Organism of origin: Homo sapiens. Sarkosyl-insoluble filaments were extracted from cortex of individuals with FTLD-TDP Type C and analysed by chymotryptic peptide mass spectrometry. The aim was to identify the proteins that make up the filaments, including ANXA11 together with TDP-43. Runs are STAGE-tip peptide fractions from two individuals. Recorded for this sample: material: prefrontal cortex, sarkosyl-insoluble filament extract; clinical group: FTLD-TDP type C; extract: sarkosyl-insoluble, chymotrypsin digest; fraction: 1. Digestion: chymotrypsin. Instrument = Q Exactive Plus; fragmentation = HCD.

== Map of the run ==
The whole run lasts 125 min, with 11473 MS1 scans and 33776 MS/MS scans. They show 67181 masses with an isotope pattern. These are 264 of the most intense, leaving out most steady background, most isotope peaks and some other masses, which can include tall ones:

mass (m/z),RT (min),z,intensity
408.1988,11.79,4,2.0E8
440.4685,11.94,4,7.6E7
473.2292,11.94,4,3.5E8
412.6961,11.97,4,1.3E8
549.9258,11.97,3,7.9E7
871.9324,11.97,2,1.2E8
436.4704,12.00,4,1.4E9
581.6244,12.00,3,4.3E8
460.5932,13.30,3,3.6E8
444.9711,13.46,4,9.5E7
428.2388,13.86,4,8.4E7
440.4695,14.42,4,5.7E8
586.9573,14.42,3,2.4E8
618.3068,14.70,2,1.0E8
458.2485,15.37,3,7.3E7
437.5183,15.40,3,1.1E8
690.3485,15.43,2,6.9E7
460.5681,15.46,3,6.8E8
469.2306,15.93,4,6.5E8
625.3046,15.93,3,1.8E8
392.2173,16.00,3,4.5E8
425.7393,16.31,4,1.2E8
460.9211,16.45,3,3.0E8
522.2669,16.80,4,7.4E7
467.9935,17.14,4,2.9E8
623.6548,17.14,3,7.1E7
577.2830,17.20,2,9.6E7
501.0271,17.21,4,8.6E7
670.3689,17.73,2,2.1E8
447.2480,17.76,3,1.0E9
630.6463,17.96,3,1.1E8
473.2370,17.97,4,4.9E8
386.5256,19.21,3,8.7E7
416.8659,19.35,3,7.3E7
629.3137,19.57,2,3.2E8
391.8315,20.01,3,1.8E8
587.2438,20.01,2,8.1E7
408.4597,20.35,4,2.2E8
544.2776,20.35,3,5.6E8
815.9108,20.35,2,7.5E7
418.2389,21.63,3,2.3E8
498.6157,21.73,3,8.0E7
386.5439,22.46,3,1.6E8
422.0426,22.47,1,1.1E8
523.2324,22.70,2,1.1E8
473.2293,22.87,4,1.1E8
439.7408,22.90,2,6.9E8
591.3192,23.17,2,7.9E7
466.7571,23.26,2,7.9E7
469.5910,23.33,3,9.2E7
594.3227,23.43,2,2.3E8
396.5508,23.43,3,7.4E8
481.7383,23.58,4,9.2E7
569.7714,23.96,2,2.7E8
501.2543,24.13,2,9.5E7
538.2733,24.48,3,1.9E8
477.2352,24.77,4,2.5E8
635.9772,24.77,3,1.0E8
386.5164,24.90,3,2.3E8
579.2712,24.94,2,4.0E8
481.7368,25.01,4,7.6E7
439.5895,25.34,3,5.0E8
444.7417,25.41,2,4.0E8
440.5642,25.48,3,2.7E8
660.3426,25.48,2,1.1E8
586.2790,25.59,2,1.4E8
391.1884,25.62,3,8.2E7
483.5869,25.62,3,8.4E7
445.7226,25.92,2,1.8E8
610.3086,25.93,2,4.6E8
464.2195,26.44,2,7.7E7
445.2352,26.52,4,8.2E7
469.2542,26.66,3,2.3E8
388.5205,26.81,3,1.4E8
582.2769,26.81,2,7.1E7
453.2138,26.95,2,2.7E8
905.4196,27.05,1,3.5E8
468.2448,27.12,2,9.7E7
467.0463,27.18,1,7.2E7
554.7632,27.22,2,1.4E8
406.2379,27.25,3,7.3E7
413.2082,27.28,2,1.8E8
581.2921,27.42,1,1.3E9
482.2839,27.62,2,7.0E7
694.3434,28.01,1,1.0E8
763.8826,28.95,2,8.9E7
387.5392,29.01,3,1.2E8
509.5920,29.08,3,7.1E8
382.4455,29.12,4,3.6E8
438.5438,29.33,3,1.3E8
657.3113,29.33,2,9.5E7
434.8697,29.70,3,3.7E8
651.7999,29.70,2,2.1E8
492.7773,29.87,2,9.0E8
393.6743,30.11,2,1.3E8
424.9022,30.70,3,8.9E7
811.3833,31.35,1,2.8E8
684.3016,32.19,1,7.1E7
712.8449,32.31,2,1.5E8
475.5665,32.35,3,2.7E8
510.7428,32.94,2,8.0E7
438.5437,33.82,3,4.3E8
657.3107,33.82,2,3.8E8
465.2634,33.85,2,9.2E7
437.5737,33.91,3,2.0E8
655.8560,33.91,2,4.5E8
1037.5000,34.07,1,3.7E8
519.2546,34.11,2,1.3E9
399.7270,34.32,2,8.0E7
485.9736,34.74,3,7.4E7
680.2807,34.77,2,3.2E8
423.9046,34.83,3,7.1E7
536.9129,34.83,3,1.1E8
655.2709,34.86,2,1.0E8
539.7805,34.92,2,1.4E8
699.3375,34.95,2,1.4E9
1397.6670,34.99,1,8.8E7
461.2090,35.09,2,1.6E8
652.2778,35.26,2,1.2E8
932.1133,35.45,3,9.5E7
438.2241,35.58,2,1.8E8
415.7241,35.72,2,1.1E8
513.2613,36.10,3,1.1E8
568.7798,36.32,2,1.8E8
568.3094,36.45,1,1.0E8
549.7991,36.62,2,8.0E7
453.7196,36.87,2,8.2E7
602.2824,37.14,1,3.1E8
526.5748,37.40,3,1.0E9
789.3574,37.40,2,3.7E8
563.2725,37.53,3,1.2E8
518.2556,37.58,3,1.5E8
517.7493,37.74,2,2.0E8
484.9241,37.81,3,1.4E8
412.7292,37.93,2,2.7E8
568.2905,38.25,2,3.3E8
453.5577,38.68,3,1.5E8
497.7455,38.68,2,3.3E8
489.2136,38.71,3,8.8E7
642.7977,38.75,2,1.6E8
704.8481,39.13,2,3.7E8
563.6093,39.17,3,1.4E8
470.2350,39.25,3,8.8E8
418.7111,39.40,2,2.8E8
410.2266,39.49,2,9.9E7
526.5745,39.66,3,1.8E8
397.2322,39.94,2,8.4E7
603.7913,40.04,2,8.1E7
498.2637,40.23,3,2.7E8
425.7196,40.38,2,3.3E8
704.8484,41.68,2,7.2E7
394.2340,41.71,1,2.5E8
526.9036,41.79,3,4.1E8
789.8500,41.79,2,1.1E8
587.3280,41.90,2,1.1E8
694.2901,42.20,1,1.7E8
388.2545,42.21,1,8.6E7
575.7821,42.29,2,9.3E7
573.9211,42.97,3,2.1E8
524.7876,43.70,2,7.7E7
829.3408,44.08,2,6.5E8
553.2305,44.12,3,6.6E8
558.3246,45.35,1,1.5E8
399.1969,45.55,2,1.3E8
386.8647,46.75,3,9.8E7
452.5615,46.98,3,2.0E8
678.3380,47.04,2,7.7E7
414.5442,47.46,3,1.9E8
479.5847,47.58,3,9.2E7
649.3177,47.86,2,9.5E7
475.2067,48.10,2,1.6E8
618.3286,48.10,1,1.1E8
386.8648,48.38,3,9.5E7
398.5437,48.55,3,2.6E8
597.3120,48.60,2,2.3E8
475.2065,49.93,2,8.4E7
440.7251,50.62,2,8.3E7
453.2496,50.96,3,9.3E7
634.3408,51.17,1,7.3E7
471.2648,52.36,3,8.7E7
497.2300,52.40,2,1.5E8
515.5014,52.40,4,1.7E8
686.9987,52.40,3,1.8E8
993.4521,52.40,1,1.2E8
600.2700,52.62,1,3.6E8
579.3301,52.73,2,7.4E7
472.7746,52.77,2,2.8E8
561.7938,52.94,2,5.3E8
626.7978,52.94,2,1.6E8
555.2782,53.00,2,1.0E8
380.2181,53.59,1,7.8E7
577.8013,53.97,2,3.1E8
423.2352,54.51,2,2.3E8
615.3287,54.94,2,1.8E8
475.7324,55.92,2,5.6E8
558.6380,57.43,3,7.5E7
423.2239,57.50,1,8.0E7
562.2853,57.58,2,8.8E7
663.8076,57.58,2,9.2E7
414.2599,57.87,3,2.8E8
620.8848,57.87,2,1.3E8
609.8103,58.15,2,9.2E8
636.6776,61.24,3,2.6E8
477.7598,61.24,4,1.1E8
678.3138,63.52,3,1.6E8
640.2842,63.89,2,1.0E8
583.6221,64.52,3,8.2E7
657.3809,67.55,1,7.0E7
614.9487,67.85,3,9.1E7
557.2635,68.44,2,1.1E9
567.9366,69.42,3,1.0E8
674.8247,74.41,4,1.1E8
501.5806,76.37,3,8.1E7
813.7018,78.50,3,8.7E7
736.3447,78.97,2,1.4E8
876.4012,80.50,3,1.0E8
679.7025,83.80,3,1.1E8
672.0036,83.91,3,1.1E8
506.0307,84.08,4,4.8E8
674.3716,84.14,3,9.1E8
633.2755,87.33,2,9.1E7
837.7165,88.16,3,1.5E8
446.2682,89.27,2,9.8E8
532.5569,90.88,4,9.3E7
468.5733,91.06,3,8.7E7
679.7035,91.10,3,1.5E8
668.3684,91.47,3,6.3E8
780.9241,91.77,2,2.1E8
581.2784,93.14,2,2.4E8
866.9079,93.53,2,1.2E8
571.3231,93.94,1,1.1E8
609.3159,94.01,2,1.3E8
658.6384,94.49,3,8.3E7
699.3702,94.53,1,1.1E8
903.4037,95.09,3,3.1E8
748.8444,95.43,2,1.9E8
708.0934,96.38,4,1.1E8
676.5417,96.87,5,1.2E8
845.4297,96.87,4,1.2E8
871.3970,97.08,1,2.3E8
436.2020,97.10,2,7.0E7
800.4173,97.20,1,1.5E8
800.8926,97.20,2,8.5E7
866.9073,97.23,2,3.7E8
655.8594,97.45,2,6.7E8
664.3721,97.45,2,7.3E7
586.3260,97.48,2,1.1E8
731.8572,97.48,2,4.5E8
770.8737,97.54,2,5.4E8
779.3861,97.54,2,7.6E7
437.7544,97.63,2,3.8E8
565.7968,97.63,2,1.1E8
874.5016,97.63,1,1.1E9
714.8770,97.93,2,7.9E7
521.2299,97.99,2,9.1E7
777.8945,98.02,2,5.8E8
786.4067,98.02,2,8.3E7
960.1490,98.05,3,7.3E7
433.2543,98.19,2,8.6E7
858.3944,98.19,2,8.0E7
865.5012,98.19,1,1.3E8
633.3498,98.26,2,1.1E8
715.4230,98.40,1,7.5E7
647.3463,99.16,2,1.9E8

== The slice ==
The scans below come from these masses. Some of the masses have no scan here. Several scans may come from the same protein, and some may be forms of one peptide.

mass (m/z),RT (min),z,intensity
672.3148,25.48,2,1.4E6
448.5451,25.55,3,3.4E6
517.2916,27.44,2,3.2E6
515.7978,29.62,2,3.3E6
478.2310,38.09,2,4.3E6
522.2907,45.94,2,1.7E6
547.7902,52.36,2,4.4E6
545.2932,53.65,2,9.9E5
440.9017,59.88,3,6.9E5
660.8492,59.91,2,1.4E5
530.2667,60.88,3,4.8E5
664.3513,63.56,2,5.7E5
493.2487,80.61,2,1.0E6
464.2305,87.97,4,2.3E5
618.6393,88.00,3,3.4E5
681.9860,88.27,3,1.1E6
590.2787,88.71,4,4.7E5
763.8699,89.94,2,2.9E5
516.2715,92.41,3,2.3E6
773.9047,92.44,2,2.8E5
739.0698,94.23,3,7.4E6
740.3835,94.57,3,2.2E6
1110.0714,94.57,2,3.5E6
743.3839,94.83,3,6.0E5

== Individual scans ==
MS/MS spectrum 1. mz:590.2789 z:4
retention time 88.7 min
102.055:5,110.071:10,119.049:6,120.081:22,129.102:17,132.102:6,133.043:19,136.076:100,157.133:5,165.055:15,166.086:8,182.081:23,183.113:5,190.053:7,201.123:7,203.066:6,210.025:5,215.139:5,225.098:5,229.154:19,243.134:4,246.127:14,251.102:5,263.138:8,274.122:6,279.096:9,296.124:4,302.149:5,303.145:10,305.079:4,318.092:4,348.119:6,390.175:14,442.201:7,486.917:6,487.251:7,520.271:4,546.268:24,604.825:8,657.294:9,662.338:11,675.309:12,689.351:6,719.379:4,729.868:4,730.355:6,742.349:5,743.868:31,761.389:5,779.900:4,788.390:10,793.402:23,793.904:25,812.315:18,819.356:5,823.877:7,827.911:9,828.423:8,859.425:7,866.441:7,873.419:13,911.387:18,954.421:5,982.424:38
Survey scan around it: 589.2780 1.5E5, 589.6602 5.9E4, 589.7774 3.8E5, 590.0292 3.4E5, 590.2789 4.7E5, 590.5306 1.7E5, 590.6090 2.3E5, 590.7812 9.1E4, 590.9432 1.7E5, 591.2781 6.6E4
Peak annotations:
* 120.081 = imm. F
* 133.043 = imm. C(cam)
* 136.076 = imm. Y
* 182.081 = y1
* 279.096 = y2-NH3
* 296.124 = y2
* 604.825 = b10++
* 662.338 = b11++
* 719.379 = b6
* 743.868 = b12++
* 793.402 = b13++
* 793.904 = b13++ isotope
* 819.356 = y13++
* 873.419 = b14++
Best hit: ARKDTFFKDVDYVC(cam)ISDNY selected as M+2 0.99

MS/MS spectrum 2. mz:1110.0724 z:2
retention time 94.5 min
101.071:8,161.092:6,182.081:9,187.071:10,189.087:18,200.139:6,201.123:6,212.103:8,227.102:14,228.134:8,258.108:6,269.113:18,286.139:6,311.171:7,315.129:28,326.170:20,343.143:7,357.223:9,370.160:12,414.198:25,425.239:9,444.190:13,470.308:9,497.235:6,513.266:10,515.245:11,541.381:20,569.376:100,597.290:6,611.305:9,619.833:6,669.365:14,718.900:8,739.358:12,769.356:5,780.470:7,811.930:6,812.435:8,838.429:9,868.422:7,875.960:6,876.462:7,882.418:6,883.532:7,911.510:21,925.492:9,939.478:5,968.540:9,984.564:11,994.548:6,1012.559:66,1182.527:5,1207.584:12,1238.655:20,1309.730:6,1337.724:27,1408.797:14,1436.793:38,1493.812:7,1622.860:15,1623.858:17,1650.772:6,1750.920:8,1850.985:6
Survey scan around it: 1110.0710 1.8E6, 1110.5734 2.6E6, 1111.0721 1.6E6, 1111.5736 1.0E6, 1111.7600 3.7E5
Peak annotations:
* 101.071 = imm. Q
* 161.092 = internal-TS-CO
* 182.081 = y1
* 187.071 = internal-GE
* 189.087 = internal-TS
* 200.139 = internal-QV-CO
* 201.123 = b2
* 212.103 = internal-PN
* 227.102 = internal-PE
* 228.134 = internal-QV
* 258.108 = internal-EQ
* 269.113 = y2
* 286.139 = internal-VGE
* 311.171 = internal-VPN
* 315.129 = internal-GEQ
* 326.170 = internal-PEV
* 343.143 = internal-PNM
* 357.223 = b3
* 370.160 = y3
* 414.198 = internal-VGEQ
* 425.239 = internal-PEVV
* 444.190 = internal-PNMT
* 470.308 = b4
* 541.381 = a5
* 569.376 = b5
* 597.290 = y5
* 611.305 = internal-PEVVGE
* 619.833 = b11++
* 669.365 = b12++
* 718.900 = b13++
* 780.470 = b7
* 811.930 = b15++
* 812.435 = b15++ isotope
* 875.960 = b16++
* 876.462 = b16++ isotope
* 882.418 = y8
* 911.510 = b8
* 925.492 = b17++
* 984.564 = a9
* 994.548 = b9-H2O
* 1012.559 = b9
* 1207.584 = y11
* 1238.655 = b11
* 1309.730 = a12
* 1337.724 = b12
* 1408.797 = a13
* 1436.793 = b13
* 1493.812 = b14
* 1622.860 = b15
* 1623.858 = b15 isotope
* 1650.772 = y15
* 1750.920 = b16
Best hit: SIRLVPNMTPEVVGEQVTSY 0.99

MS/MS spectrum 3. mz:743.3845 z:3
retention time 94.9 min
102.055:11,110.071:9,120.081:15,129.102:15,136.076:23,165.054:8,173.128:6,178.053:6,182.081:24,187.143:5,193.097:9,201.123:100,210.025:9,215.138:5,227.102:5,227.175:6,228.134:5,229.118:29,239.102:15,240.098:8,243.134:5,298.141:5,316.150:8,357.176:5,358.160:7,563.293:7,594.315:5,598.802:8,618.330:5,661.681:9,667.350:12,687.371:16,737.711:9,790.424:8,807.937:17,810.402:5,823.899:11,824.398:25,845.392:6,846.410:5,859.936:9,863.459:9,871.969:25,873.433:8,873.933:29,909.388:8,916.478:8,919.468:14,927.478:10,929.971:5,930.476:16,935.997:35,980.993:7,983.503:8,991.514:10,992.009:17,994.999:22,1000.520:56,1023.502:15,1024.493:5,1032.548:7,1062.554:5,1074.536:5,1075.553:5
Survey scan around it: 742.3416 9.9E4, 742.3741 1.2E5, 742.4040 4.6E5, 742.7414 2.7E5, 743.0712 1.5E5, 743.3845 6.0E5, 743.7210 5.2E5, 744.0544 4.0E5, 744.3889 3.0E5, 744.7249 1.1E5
Peak annotations:
* 102.055 = imm. E
* 201.123 = a2
* 215.138 = internal-IE-CO
* 228.134 = internal-NI
* 229.118 = b2
* 243.134 = internal-IE
* 357.176 = internal-LEN
* 358.160 = b3
* 563.293 = y4
* 598.802 = b10++
* 667.350 = y16+++
* 687.371 = y11++
* 737.711 = parent-NH3+++
* 790.424 = y6
* 807.937 = y13++
* 863.459 = y14-NH3++
* 871.969 = y14++
* 919.468 = y7
* 927.478 = y15-NH3++
* 935.997 = y15++
* 991.514 = y16-H2O++
* 992.009 = y16-NH3++
* 1000.520 = y16++
* 1032.548 = y8
Best hit: DIEQQQIRNALENIRKEM 0.99

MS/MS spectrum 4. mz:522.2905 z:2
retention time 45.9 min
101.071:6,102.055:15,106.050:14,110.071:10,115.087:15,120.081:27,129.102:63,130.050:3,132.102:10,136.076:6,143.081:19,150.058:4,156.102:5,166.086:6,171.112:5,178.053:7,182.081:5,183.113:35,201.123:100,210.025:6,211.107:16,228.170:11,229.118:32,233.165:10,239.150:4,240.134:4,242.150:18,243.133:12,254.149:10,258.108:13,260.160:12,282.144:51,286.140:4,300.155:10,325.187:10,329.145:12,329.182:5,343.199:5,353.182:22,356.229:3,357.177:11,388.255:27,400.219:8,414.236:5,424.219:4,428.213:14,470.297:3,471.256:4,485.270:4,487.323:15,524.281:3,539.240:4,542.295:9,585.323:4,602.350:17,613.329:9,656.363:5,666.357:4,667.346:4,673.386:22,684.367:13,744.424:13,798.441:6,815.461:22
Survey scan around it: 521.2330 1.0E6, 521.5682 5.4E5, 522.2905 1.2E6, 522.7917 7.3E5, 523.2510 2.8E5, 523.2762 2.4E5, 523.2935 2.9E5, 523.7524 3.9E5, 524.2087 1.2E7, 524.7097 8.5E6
Peak annotations:
* 101.071 = imm. Q
* 102.055 = a1
* 115.087 = internal-AA-CO
* 132.102 = y1
* 143.081 = internal-AA
* 171.112 = internal-VA
* 201.123 = a2
* 211.107 = b2-H2O
* 228.170 = internal-VK
* 229.118 = b2
* 242.150 = y2-H2O
* 243.133 = y2-NH3
* 258.108 = internal-AAD
* 260.160 = y2
* 282.144 = b3-H2O
* 286.140 = internal-ADV
* 300.155 = b3
* 329.145 = internal-AAAD
* 343.199 = internal-DVK
* 353.182 = b4-H2O
* 356.229 = internal-VKQ
* 357.177 = internal-AADV
* 388.255 = y3
* 414.236 = internal-ADVK
* 424.219 = b5-H2O
* 470.297 = y4-NH3
* 471.256 = internal-DVKQ
* 487.323 = y4
* 539.240 = b6-H2O
* 585.323 = y5-NH3
* 602.350 = y5
* 656.363 = y6-NH3
* 673.386 = y6
* 744.424 = y7
* 798.441 = y8-NH3
* 815.461 = y8
Best hit: EVAAADVKQL 0.99

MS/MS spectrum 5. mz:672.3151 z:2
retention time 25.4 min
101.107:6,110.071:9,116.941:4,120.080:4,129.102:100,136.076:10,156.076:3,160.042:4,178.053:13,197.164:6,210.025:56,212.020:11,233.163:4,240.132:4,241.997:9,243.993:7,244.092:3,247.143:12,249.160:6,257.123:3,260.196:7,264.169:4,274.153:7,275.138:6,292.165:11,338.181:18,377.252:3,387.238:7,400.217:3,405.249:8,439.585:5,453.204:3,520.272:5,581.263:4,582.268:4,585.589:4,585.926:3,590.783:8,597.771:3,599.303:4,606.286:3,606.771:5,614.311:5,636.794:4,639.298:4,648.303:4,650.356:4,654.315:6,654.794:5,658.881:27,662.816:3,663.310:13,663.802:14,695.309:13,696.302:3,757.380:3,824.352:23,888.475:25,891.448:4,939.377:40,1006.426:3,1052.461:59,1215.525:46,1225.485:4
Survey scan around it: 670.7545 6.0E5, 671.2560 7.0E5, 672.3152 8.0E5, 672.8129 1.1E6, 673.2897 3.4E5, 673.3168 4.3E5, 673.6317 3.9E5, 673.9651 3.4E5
Peak annotations:
* 101.107 = a1
* 136.076 = imm. Y
* 244.092 = internal-EN
* 264.169 = a2
* 274.153 = b2-H2O
* 275.138 = b2-NH3
* 292.165 = b2
* 338.181 = y2
* 377.252 = a3
* 387.238 = b3-H2O
* 405.249 = b3
* 453.204 = y3
* 520.272 = b4
* 581.263 = y4
* 663.310 = parent-H2O++
* 663.802 = parent-NH3++
* 695.309 = y5
* 824.352 = y6
* 939.377 = y7
* 1052.461 = y8
* 1215.525 = y9
Best hit: KYIDENQDRY 0.99

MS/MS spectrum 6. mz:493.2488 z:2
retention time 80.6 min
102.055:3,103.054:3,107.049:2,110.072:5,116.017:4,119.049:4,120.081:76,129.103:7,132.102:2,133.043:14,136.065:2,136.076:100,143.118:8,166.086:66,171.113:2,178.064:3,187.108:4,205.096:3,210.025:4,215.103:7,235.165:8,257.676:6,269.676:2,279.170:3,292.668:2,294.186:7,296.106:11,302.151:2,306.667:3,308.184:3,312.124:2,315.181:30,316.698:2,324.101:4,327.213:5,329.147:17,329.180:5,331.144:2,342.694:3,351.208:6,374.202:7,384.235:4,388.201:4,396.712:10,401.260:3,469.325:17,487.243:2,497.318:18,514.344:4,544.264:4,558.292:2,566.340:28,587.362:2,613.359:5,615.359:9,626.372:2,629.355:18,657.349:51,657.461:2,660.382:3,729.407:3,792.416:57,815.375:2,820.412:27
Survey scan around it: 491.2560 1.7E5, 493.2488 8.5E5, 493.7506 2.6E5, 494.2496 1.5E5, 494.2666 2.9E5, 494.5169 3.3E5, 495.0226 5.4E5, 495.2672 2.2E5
Peak annotations:
* 120.081 = imm. F
* 133.043 = imm. C(cam)
* 136.076 = imm. Y
* 143.118 = a2
* 166.086 = y1
* 171.113 = b2
* 296.106 = internal-C(cam)Y-CO
* 324.101 = internal-C(cam)Y
* 327.213 = b3
* 329.147 = y2
* 329.180 = b6++
* 331.144 = internal-GIC(cam)
* 384.235 = b4
* 469.325 = a5
* 487.243 = internal-RGIC(cam)
* 497.318 = b5
* 629.355 = a6
* 657.349 = b6
* 792.416 = a7
* 820.412 = b7
Best hit: GLRGIC(cam)YF 0.99

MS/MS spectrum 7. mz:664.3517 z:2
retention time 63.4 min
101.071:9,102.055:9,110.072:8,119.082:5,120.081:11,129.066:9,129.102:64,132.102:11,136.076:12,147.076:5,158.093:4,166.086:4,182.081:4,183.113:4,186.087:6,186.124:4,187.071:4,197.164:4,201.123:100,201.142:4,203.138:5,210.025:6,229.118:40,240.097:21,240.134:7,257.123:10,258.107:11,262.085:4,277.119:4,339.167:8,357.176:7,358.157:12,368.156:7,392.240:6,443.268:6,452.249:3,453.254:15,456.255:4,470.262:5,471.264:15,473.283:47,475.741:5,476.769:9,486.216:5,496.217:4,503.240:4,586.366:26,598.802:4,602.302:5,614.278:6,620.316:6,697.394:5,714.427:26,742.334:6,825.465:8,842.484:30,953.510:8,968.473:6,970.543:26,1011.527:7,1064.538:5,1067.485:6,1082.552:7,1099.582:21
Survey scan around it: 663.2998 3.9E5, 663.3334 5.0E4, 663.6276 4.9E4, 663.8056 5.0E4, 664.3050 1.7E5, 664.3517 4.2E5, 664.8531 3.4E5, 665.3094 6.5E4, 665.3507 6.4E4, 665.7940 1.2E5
Relative to scan 3, the neutral mass is about 900.44 Da lighter. The peaks in common include that scan's b2, b3 and b10++. Moved by the same mass: scan 3's y8 to 132.102 (y1 here).
Peak annotations:
* 101.071 = imm. Q
* 102.055 = imm. E
* 132.102 = y1
* 158.093 = internal-NA-CO
* 186.087 = internal-NA
* 201.123 = a2
* 203.138 = y2
* 229.118 = b2
* 240.097 = internal-EQ-H2O
* 257.123 = internal-QQ
* 258.107 = internal-EQ
* 358.157 = b3
* 456.255 = y4-NH3
* 473.283 = y4
* 486.216 = b4
* 586.366 = y5
* 598.802 = b10++
* 614.278 = b5
* 697.394 = y6-NH3
* 714.427 = y6
* 742.334 = b6
* 825.465 = y7-NH3
* 842.484 = y7
* 953.510 = y8-NH3
* 970.543 = y8
* 1011.527 = b8
* 1082.552 = y9-NH3
* 1099.582 = y9
Best hit: DIEQQQIRNAL 0.99

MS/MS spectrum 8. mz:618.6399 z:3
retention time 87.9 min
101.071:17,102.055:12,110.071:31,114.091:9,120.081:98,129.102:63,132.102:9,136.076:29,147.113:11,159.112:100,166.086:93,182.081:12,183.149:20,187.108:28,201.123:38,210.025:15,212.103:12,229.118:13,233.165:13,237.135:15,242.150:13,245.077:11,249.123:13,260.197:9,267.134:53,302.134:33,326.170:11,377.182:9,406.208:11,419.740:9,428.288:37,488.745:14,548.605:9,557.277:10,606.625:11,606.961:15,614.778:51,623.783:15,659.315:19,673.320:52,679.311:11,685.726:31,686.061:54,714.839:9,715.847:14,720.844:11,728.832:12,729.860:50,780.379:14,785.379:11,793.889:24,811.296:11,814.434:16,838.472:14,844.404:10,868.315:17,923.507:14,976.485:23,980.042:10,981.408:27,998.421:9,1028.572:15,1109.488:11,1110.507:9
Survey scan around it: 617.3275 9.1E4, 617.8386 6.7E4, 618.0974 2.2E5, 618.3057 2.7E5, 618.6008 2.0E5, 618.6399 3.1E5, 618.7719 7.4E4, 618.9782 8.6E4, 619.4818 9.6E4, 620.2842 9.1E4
Peak annotations:
* 101.071 = imm. Q
* 102.055 = imm. E
* 110.071 = imm. H
* 120.081 = imm. F
* 136.076 = imm. Y
* 166.086 = y1
* 237.135 = internal-HV
* 242.150 = internal-LQ
* 249.123 = y2-H2O
* 267.134 = y2
* 377.182 = y3-H2O
* 614.778 = b10-H2O++
* 623.783 = b10++
* 673.320 = b11++
* 720.844 = b12-H2O++
* 729.860 = b12++
* 785.379 = b13-NH3++
* 793.889 = b13++
* 811.296 = b6
* 844.404 = b14++
* 868.315 = b7
* 981.408 = b8
* 1109.488 = b9
Best hit: C(cam)DRYSEGIKHVLQTF selected as M+1 0.99

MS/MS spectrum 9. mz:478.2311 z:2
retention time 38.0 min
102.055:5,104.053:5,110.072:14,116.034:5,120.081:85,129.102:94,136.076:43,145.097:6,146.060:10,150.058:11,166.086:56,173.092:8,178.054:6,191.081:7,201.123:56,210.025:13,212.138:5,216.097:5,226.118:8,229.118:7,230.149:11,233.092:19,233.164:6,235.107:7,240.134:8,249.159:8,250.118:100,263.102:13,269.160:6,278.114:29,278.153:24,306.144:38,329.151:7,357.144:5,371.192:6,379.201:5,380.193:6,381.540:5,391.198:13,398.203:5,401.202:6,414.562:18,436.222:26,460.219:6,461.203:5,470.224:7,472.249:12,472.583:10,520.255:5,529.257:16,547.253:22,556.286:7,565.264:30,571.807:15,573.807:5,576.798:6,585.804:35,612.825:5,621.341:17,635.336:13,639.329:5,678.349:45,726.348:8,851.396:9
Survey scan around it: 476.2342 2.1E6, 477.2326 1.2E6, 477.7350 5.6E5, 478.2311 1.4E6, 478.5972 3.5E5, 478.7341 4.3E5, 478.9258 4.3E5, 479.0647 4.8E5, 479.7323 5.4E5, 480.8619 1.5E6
Peak annotations:
* 102.055 = imm. E
* 104.053 = imm. M
* 136.076 = imm. Y
* 150.058 = y1
* 250.118 = a2
* 278.114 = b2
* 278.153 = y2
* 379.201 = y3
* 391.198 = b3
* 401.202 = internal-IEGT
* 436.222 = y4
* 547.253 = y5-H2O
* 565.264 = y5
* 678.349 = y6
Best hit: NYIEGTKM 0.99

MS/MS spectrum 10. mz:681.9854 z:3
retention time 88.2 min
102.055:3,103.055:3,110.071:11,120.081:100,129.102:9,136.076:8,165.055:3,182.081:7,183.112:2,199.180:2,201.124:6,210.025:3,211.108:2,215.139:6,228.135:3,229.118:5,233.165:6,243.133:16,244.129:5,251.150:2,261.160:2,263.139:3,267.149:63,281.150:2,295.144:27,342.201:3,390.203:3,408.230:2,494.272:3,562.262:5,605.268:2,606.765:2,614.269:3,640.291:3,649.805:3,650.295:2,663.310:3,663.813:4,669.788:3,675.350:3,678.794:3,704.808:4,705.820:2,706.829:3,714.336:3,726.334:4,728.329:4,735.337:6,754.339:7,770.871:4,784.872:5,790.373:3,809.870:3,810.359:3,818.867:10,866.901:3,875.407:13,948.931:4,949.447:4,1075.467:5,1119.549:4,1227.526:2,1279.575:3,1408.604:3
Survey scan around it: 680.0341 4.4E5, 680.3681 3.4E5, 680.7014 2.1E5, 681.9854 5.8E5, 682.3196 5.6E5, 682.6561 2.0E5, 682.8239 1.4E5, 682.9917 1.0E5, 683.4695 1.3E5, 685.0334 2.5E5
Peak annotations:
* 102.055 = imm. E
* 110.071 = imm. H
* 120.081 = imm. F
* 136.076 = imm. Y
* 182.081 = y1
* 201.124 = internal-EV-CO
* 211.108 = internal-EV-H2O
* 215.139 = internal-IE-CO
* 229.118 = internal-EV
* 233.165 = internal-FI-CO
* 243.133 = internal-IE
* 244.129 = internal-KD
* 251.150 = internal-LH
* 261.160 = internal-FI
* 263.139 = y2-H2O
* 267.149 = a2
* 281.150 = y2
* 295.144 = b2
* 342.201 = internal-IEV
* 390.203 = internal-FIE
* 408.230 = b3
* 494.272 = internal-KDLH
* 562.262 = y5
* 640.291 = y11++
* 675.350 = y6
* 704.808 = y12++
* 754.339 = y13++
* 790.373 = y7
* 809.870 = y14-H2O++
* 810.359 = y14-NH3++
* 818.867 = y14++
* 866.901 = y15-NH3++
* 875.407 = y15++
* 1119.549 = y10
* 1279.575 = y11
* 1408.604 = y12
Best hit: FFIEVEC(cam)SNKDLHSGVY 0.99

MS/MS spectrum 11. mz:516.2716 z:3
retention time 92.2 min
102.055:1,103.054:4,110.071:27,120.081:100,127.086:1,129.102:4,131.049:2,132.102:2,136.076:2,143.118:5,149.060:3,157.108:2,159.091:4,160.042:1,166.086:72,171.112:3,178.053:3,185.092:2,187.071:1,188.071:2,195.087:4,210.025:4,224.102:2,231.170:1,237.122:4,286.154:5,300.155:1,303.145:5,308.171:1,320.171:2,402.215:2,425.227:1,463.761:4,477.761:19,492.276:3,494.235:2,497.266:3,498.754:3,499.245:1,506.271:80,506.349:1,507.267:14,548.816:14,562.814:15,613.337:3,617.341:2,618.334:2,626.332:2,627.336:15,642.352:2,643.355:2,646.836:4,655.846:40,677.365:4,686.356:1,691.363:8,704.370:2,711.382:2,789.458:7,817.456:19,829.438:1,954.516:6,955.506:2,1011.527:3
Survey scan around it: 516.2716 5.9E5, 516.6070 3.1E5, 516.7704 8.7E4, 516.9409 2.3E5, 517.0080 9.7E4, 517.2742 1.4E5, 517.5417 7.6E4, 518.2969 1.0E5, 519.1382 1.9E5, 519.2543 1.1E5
Peak annotations:
* 102.055 = imm. E
* 110.071 = imm. H
* 120.081 = imm. F
* 136.076 = imm. Y
* 143.118 = internal-GI-CO
* 166.086 = y1
* 171.112 = internal-GI
* 185.092 = internal-PS
* 187.071 = internal-EG
* 195.087 = internal-HG
* 237.122 = y2
* 300.155 = internal-GIE
* 303.145 = b2-NH3
* 308.171 = internal-LHG
* 320.171 = b2
* 477.761 = b8++
* 497.266 = b9-H2O++
* 506.271 = b9++
* 562.814 = b10++
* 617.341 = b5
* 618.334 = b11-H2O++
* 627.336 = b11++
* 646.836 = b12-H2O++
* 655.846 = b12++
* 686.356 = b6-H2O
* 691.363 = b13++
* 704.370 = b6
* 789.458 = a7
* 817.456 = b7
* 954.516 = b8
* 1011.527 = b9
Best hit: RYPSLSLHGIEGAF 0.98

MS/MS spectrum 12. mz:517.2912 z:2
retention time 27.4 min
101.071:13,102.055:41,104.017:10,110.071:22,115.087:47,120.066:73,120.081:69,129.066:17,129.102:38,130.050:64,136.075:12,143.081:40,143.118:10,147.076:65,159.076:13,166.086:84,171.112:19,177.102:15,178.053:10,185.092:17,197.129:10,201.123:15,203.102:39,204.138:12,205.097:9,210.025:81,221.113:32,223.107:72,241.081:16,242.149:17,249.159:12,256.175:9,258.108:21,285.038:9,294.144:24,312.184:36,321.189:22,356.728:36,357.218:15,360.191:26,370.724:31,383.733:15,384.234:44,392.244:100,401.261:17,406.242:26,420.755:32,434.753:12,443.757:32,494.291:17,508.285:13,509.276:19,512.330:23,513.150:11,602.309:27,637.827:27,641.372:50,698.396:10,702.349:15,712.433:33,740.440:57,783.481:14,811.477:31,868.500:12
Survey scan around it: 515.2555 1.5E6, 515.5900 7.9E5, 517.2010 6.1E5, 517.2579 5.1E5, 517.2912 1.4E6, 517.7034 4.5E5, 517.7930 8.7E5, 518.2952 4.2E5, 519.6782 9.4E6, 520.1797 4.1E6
Peak annotations:
* 101.071 = imm. Q
* 102.055 = imm. E
* 120.081 = imm. F
* 166.086 = y1
* 205.097 = y2-H2O
* 223.107 = y2
* 256.175 = b2
* 294.144 = y3
* 312.184 = b5-H2O++
* 321.189 = b5++
* 370.724 = b6++
* 384.234 = b3
* 406.242 = b7++
* 434.753 = b8++
* 508.285 = parent-H2O++
* 512.330 = b4
* 641.372 = b5
* 740.440 = b6
* 783.481 = a7
* 811.477 = b7
* 868.500 = b8
Best hit: RVQKEVAGF 0.99

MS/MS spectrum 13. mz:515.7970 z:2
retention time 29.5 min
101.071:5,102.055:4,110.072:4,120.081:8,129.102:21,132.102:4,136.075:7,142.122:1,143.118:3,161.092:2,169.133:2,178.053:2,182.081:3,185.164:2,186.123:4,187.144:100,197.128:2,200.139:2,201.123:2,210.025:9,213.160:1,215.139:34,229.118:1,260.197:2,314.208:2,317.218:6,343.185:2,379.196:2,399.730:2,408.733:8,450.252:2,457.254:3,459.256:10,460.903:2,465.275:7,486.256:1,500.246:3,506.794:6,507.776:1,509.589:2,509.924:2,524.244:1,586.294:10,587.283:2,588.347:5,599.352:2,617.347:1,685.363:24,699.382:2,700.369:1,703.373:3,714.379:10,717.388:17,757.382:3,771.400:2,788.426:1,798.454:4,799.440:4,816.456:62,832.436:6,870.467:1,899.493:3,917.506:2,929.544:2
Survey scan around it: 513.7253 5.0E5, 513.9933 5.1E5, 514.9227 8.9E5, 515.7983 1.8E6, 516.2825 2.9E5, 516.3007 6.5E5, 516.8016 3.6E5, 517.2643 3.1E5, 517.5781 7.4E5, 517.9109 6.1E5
Peak annotations:
* 102.055 = imm. E
* 132.102 = y1
* 185.164 = internal-LV-CO
* 186.123 = internal-GK
* 187.144 = a2
* 197.128 = b2-H2O
* 201.123 = internal-VE-CO
* 213.160 = internal-LV
* 215.139 = b2
* 229.118 = internal-VE
* 260.197 = y2
* 314.208 = b3
* 317.218 = y3
* 399.730 = y7-H2O++
* 408.733 = y7++
* 450.252 = b8++
* 457.254 = internal-RDGK
* 465.275 = y8++
* 500.246 = internal-VERD
* 506.794 = parent-H2O++
* 588.347 = y5
* 599.352 = b5
* 699.382 = y6-H2O
* 700.369 = y6-NH3
* 714.379 = b6
* 717.388 = y6
* 771.400 = b7
* 798.454 = y7-H2O
* 799.440 = y7-NH3
* 816.456 = y7
* 899.493 = b8
* 929.544 = y8
Best hit: TLVERDGKL 0.99

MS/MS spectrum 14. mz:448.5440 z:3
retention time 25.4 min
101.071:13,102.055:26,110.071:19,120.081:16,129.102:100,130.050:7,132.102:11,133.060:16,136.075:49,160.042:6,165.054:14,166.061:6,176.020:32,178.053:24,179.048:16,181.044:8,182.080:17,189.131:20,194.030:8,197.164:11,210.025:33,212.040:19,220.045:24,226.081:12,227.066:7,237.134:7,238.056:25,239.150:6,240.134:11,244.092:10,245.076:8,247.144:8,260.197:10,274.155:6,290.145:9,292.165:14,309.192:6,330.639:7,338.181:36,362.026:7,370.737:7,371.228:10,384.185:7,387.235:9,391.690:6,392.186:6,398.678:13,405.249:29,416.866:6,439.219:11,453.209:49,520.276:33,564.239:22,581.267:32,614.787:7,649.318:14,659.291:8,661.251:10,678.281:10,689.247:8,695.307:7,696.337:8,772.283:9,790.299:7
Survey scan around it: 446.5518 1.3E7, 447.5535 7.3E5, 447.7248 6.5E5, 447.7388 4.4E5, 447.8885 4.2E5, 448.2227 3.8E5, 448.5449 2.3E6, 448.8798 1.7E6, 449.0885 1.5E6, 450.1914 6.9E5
Same neutral mass as scan 5, in a different charge state and at about the same time. Recurring here: that scan's b2, b3, b4, y2, y3, y4 and y5.
Peak annotations:
* 101.071 = imm. Q
* 102.055 = imm. E
* 136.075 = imm. Y
* 182.080 = y1
* 274.155 = b2-H2O
* 292.165 = b2
* 338.181 = y2
* 387.235 = b3-H2O
* 405.249 = b3
* 453.209 = y3
* 520.276 = b4
* 564.239 = y4-NH3
* 581.267 = y4
* 649.318 = b5
* 678.281 = y5-NH3
* 695.307 = y5
Best hit: KYIDENQDRY 0.99

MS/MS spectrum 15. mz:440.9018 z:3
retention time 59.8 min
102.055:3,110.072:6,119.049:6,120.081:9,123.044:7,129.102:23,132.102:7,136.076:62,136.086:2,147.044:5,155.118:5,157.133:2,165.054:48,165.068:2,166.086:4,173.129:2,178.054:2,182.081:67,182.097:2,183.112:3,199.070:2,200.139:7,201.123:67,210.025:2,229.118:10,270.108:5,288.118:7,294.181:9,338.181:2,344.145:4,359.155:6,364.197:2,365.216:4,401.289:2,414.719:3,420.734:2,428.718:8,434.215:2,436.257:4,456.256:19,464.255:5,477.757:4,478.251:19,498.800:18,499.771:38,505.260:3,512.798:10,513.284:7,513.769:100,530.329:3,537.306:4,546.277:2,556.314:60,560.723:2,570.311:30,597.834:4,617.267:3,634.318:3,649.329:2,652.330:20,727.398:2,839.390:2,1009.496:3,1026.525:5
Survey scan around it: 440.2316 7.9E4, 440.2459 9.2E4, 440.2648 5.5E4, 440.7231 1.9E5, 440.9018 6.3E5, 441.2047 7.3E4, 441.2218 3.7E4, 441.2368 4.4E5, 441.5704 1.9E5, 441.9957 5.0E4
Peak annotations:
* 102.055 = imm. E
* 136.076 = imm. Y
* 182.081 = y1
* 201.123 = a2
* 229.118 = b2
* 364.197 = b6++
* 428.718 = b7++
* 456.256 = b4
* 478.251 = b8++
* 505.260 = b9-NH3++
* 513.769 = b9++
* 570.311 = b10++
* 1009.496 = b9-NH3
* 1026.525 = b9
Best hit: DLRADREVAIY 0.99

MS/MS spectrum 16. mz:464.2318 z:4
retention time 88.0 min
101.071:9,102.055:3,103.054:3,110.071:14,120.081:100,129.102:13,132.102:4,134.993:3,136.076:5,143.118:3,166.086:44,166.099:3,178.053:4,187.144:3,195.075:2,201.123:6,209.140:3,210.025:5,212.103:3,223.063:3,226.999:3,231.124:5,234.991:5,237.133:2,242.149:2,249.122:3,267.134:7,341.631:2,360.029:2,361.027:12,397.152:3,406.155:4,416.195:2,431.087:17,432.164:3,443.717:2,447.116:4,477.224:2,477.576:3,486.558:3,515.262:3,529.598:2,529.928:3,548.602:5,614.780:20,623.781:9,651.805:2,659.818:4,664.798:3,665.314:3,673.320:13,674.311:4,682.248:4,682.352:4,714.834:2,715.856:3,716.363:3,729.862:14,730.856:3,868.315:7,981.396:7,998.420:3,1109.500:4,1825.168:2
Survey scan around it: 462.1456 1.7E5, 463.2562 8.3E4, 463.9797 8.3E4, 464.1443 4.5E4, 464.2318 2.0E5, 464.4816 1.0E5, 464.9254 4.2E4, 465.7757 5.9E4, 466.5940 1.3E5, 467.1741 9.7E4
Peak annotations:
* 101.071 = imm. Q
* 102.055 = imm. E
* 110.071 = imm. H
* 120.081 = imm. F
* 136.076 = imm. Y
* 166.086 = y1
* 209.140 = internal-HV-CO
* 237.133 = internal-HV
* 242.149 = internal-LQ
* 249.122 = y2-H2O
* 267.134 = y2
* 341.631 = b5++
* 397.152 = b6-H2O++
* 406.155 = b6++
* 416.195 = b10+++
* 432.164 = b3
* 529.598 = b13+++
* 529.928 = b13+++ isotope
* 614.780 = b10-H2O++
* 623.781 = b10++
* 664.798 = b11-NH3++
* 673.320 = b11++
* 682.248 = b5
* 729.862 = b12++
* 868.315 = b7
* 981.396 = b8
* 1109.500 = b9
Best hit: C(cam)DRYSEGIKHVLQTF selected as M+1 0.99

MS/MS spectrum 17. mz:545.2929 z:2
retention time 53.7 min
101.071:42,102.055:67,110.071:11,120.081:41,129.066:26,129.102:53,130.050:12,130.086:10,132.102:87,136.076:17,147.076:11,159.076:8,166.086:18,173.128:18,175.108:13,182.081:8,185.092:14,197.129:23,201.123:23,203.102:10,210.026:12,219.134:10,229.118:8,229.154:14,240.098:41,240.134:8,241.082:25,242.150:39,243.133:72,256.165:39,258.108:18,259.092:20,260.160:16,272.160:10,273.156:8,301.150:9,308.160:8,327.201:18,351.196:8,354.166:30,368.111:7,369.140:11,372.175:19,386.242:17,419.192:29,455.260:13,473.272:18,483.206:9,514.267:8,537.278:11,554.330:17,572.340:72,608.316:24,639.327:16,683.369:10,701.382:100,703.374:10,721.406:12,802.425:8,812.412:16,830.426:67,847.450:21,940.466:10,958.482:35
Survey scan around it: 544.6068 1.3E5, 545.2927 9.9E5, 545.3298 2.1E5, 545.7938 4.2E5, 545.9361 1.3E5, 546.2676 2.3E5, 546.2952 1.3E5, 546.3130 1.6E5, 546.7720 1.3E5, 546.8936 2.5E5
Peak annotations:
* 101.071 = imm. Q
* 102.055 = imm. E
* 132.102 = y1
* 242.150 = y2-H2O
* 243.133 = y2-NH3
* 260.160 = y2
* 273.156 = b3
* 351.196 = b7++
* 372.175 = y3-NH3
* 386.242 = b4
* 455.260 = b5-H2O
* 473.272 = b5
* 554.330 = b6-H2O
* 572.340 = b6
* 683.369 = b7-H2O
* 701.382 = b7
* 802.425 = a8
* 812.412 = b8-H2O
* 830.426 = b8
* 940.466 = b9-H2O
* 958.482 = b9
Best hit: KGSLSVEEQL 0.99

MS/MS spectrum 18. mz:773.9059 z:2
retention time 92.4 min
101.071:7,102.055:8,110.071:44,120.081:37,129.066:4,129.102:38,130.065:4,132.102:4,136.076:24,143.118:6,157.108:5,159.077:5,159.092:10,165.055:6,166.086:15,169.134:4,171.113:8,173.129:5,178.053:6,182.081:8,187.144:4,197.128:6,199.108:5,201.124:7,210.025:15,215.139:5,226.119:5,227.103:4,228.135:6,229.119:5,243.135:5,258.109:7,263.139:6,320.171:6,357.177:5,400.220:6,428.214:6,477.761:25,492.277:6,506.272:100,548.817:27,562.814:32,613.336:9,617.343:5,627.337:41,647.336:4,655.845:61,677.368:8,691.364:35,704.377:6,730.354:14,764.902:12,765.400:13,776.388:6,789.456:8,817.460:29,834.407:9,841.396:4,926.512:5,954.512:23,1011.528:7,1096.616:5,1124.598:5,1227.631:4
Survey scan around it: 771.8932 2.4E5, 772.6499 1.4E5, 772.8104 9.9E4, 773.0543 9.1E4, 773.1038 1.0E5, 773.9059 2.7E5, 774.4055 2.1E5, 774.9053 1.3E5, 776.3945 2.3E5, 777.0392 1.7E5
Same neutral mass as scan 11, at another charge and at about the same time. Recurring here: that scan's b8++, b9, b9++, b10++, b11++, b12++, b13++ and y1.
Peak annotations:
* 101.071 = internal-GA-CO
* 102.055 = imm. E
* 110.071 = imm. H
* 120.081 = imm. F
* 129.066 = internal-GA
* 136.076 = imm. Y
* 143.118 = internal-GI-CO
* 166.086 = y1
* 171.113 = internal-GI
* 173.129 = internal-SL-CO
* 201.124 = internal-SL
* 215.139 = internal-IE-CO
* 243.135 = internal-IE
* 258.109 = internal-EGA
* 320.171 = b2
* 357.177 = internal-GIEG
* 400.220 = b7-H2O++
* 477.761 = b8++
* 506.272 = b9++
* 562.814 = b10++
* 617.343 = b5
* 627.337 = b11++
* 647.336 = b12-NH3++
* 655.845 = b12++
* 691.364 = b13++
* 704.377 = b6
* 730.354 = y7
* 764.902 = parent-H2O++
* 765.400 = parent-NH3++
* 789.456 = a7
* 817.460 = b7
* 954.512 = b8
* 1011.528 = b9
* 1227.631 = y12
Best hit: RYPSLSLHGIEGAF 0.98

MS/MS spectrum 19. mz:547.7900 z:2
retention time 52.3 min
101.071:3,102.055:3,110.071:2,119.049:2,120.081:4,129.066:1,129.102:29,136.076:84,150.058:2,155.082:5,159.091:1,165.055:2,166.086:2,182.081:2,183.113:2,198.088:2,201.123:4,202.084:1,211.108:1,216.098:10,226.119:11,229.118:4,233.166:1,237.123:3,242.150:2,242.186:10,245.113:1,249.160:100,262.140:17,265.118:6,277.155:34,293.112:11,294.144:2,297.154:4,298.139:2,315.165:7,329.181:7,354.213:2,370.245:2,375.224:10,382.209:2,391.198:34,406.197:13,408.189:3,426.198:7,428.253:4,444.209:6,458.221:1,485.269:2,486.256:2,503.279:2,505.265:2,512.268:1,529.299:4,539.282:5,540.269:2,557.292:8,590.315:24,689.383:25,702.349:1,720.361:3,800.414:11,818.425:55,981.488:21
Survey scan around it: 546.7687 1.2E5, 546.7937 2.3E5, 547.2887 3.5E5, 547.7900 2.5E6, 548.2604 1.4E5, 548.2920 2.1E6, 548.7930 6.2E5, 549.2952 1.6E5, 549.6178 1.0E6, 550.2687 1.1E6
Peak annotations:
* 101.071 = imm. Q
* 102.055 = imm. E
* 136.076 = imm. Y
* 198.088 = internal-SQ-H2O
* 201.123 = internal-EV-CO
* 211.108 = internal-EV-H2O
* 216.098 = internal-SQ
* 229.118 = internal-EV
* 242.150 = internal-QL
* 242.186 = internal-LK
* 245.113 = y2-NH3
* 249.160 = a2
* 262.140 = y2
* 265.118 = internal-YE-CO
* 277.155 = b2
* 293.112 = internal-YE
* 297.154 = internal-VSQ-H2O
* 315.165 = internal-VSQ
* 329.181 = internal-SQL
* 370.245 = internal-QLK
* 375.224 = y3
* 406.197 = b3
* 428.253 = internal-VSQL
* 444.209 = internal-EVSQ
* 485.269 = y4-H2O
* 486.256 = y4-NH3
* 503.279 = y4
* 505.265 = b4
* 539.282 = parent-NH3++
* 590.315 = y5
* 689.383 = y6
* 702.349 = b6-H2O
* 720.361 = b6
* 800.414 = y7-H2O
* 818.425 = y7
* 981.488 = y8
Best hit: LYEVSQLKD 0.99

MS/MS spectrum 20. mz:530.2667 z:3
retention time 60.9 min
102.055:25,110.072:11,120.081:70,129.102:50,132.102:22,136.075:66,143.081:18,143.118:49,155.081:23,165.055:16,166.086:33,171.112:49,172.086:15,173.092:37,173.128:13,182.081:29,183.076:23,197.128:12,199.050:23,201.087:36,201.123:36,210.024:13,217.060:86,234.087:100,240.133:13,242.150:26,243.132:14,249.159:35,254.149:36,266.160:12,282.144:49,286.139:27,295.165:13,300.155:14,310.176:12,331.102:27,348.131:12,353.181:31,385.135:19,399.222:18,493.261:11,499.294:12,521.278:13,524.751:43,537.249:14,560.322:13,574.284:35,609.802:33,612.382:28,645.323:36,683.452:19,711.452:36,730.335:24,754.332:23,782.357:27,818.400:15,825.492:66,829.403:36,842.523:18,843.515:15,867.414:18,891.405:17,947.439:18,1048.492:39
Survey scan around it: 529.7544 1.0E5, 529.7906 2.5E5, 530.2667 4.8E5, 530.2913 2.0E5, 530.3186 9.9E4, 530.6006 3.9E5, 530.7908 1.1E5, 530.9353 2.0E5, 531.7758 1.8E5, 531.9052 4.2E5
Peak annotations:
* 102.055 = a1
* 110.072 = imm. H
* 136.075 = imm. Y
* 173.092 = a2
* 182.081 = y1
* 183.076 = b2-H2O
* 201.087 = b2
* 242.150 = internal-AVA
* 282.144 = b3-H2O
* 295.165 = y2
* 300.155 = b3
* 353.181 = b4-H2O
* 524.751 = y8++
* 560.322 = y4
* 574.284 = y9++
* 609.802 = y10++
* 645.323 = y11++
* 818.400 = y6
* 947.439 = y7
* 1048.492 = y8
Best hit: EAVAAVTEEEHKLY 0.99

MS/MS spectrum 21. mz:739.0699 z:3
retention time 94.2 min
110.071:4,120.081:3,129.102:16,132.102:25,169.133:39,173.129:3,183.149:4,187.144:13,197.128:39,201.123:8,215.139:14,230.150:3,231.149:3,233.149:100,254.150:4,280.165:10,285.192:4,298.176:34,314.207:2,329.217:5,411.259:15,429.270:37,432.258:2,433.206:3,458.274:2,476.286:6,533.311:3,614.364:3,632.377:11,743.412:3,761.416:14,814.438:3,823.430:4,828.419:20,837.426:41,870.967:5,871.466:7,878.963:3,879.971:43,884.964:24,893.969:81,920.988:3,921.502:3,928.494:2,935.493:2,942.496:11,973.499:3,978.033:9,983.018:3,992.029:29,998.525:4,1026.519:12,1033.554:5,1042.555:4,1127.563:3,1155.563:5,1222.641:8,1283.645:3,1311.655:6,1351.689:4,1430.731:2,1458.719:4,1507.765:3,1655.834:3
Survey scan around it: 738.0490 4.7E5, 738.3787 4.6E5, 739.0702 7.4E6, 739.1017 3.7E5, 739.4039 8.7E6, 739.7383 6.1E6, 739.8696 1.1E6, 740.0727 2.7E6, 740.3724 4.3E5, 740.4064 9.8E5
Peak annotations:
* 120.081 = imm. F
* 132.102 = y1
* 169.133 = internal-PV-CO
* 173.129 = internal-TV-CO
* 197.128 = internal-PV
* 201.123 = internal-TV
* 215.139 = y2-H2O
* 230.150 = b2
* 233.149 = y2
* 280.165 = internal-SIP-H2O
* 298.176 = internal-SIP
* 314.207 = y3-H2O
* 329.217 = b3
* 411.259 = y4-H2O
* 429.270 = y4
* 433.206 = internal-FGVE
* 458.274 = b4-H2O
* 476.286 = b4
* 533.311 = b5
* 614.364 = b6-H2O
* 632.377 = b6
* 743.412 = b7-H2O
* 761.416 = b7
* 828.419 = b16-H2O++
* 837.426 = b16++
* 884.964 = b17-H2O++
* 893.969 = b17++
* 942.496 = b18++
* 973.499 = b9
* 983.018 = b19-H2O++
* 992.029 = b19++
* 1033.554 = b20-H2O++
* 1042.555 = b20++
* 1655.834 = b16-H2O
Best hit: KTVFGVEPDLTREGGSIPVTL 0.99

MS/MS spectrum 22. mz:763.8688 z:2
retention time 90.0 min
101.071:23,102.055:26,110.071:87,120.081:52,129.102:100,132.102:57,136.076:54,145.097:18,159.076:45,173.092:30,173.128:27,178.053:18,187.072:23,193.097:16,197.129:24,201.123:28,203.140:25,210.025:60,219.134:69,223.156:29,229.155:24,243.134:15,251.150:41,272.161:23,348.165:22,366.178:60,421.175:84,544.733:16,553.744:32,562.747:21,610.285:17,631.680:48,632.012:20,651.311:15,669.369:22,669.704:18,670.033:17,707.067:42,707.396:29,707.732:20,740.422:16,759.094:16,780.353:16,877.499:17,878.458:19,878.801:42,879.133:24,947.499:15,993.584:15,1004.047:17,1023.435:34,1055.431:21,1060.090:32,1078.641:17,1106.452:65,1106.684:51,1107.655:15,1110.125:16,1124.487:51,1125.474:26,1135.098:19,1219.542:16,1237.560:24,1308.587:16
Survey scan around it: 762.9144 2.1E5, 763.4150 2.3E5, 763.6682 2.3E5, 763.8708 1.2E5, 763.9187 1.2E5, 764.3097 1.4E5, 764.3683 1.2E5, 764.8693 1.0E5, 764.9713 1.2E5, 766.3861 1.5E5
Peak annotations:
* 102.055 = imm. E
* 110.071 = imm. H
* 132.102 = y1
* 201.123 = y2-H2O
* 219.134 = y2
* 272.161 = y3-H2O
* 553.744 = b10-H2O++
* 562.747 = b10++
* 610.285 = b11-H2O++
* 651.311 = b6
* 780.353 = b7
* 1023.435 = b9
* 1124.487 = b10
* 1219.542 = b11-H2O
* 1237.560 = b11
* 1308.587 = b12
Best hit: (ac)-ATEGLHENETLASL 0.99

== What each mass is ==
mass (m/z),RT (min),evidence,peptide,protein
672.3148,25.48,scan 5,KYIDENQDRY,CNDP2
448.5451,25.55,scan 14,KYIDENQDRY,CNDP2
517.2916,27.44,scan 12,RVQKEVAGF,CRYL1
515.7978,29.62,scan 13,TLVERDGKL,CNDP2
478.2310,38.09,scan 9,NYIEGTKM,CNDP2
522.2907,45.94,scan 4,EVAAADVKQL,CNDP2
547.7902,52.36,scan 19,LYEVSQLKD,CNDP2
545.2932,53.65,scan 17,KGSLSVEEQL,CRYL1
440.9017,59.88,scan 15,DLRADREVAIY,GNB5
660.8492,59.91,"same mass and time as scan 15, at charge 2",DLRADREVAIY,GNB5
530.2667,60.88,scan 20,EAVAAVTEEEHKLY,CNDP2
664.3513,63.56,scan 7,DIEQQQIRNAL,CRYL1
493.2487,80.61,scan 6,GLRGIC(cam)YF,CNDP2
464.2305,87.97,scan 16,C(cam)DRYSEGIKHVLQTF selected as M+1,CRYL1
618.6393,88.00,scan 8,C(cam)DRYSEGIKHVLQTF selected as M+1,CRYL1
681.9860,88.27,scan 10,FFIEVEC(cam)SNKDLHSGVY,CNDP2
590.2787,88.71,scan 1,ARKDTFFKDVDYVC(cam)ISDNY selected as M+2,CNDP2
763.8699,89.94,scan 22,(ac)-ATEGLHENETLASL,GNB5
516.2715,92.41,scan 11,RYPSLSLHGIEGAF,CNDP2 (or a close relative)
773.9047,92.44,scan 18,RYPSLSLHGIEGAF,CNDP2 (or a close relative)
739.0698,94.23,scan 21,KTVFGVEPDLTREGGSIPVTL,CNDP2
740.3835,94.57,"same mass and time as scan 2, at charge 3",SIRLVPNMTPEVVGEQVTSY,CNDP2
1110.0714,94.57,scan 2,SIRLVPNMTPEVVGEQVTSY,CNDP2
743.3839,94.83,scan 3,DIEQQQIRNALENIRKEM,CRYL1

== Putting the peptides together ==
- Scans 1, 2, 4, 5, 6, 9, 10, 11, 13, 14, 18, 19, 20 and 21: 12 peptides of Cytosolic non-specific dipeptidase (CNDP2, Q96KP4). These scans cover residues 9-18, 46-55, 117-125, 179-197, 209-232, 264-277, 310-323, 341-360, 402-422, 455-462 and 467-475 of its 475 residues. 1 of the peptides could also come from a close relative.
- Scans 3, 7, 8, 12, 16 and 17: 5 peptides of Lambda-crystallin homolog (CRYL1, Q9Y2S2). These scans cover residues 36-53, 63-72, 185-193 and 252-266 of its 319 residues.
- Scans 15 and 22: 2 peptides of Guanine nucleotide-binding protein subunit beta-5 (GNB5, O14775). These scans cover residues 44-57 and 309-319 of its 395 residues.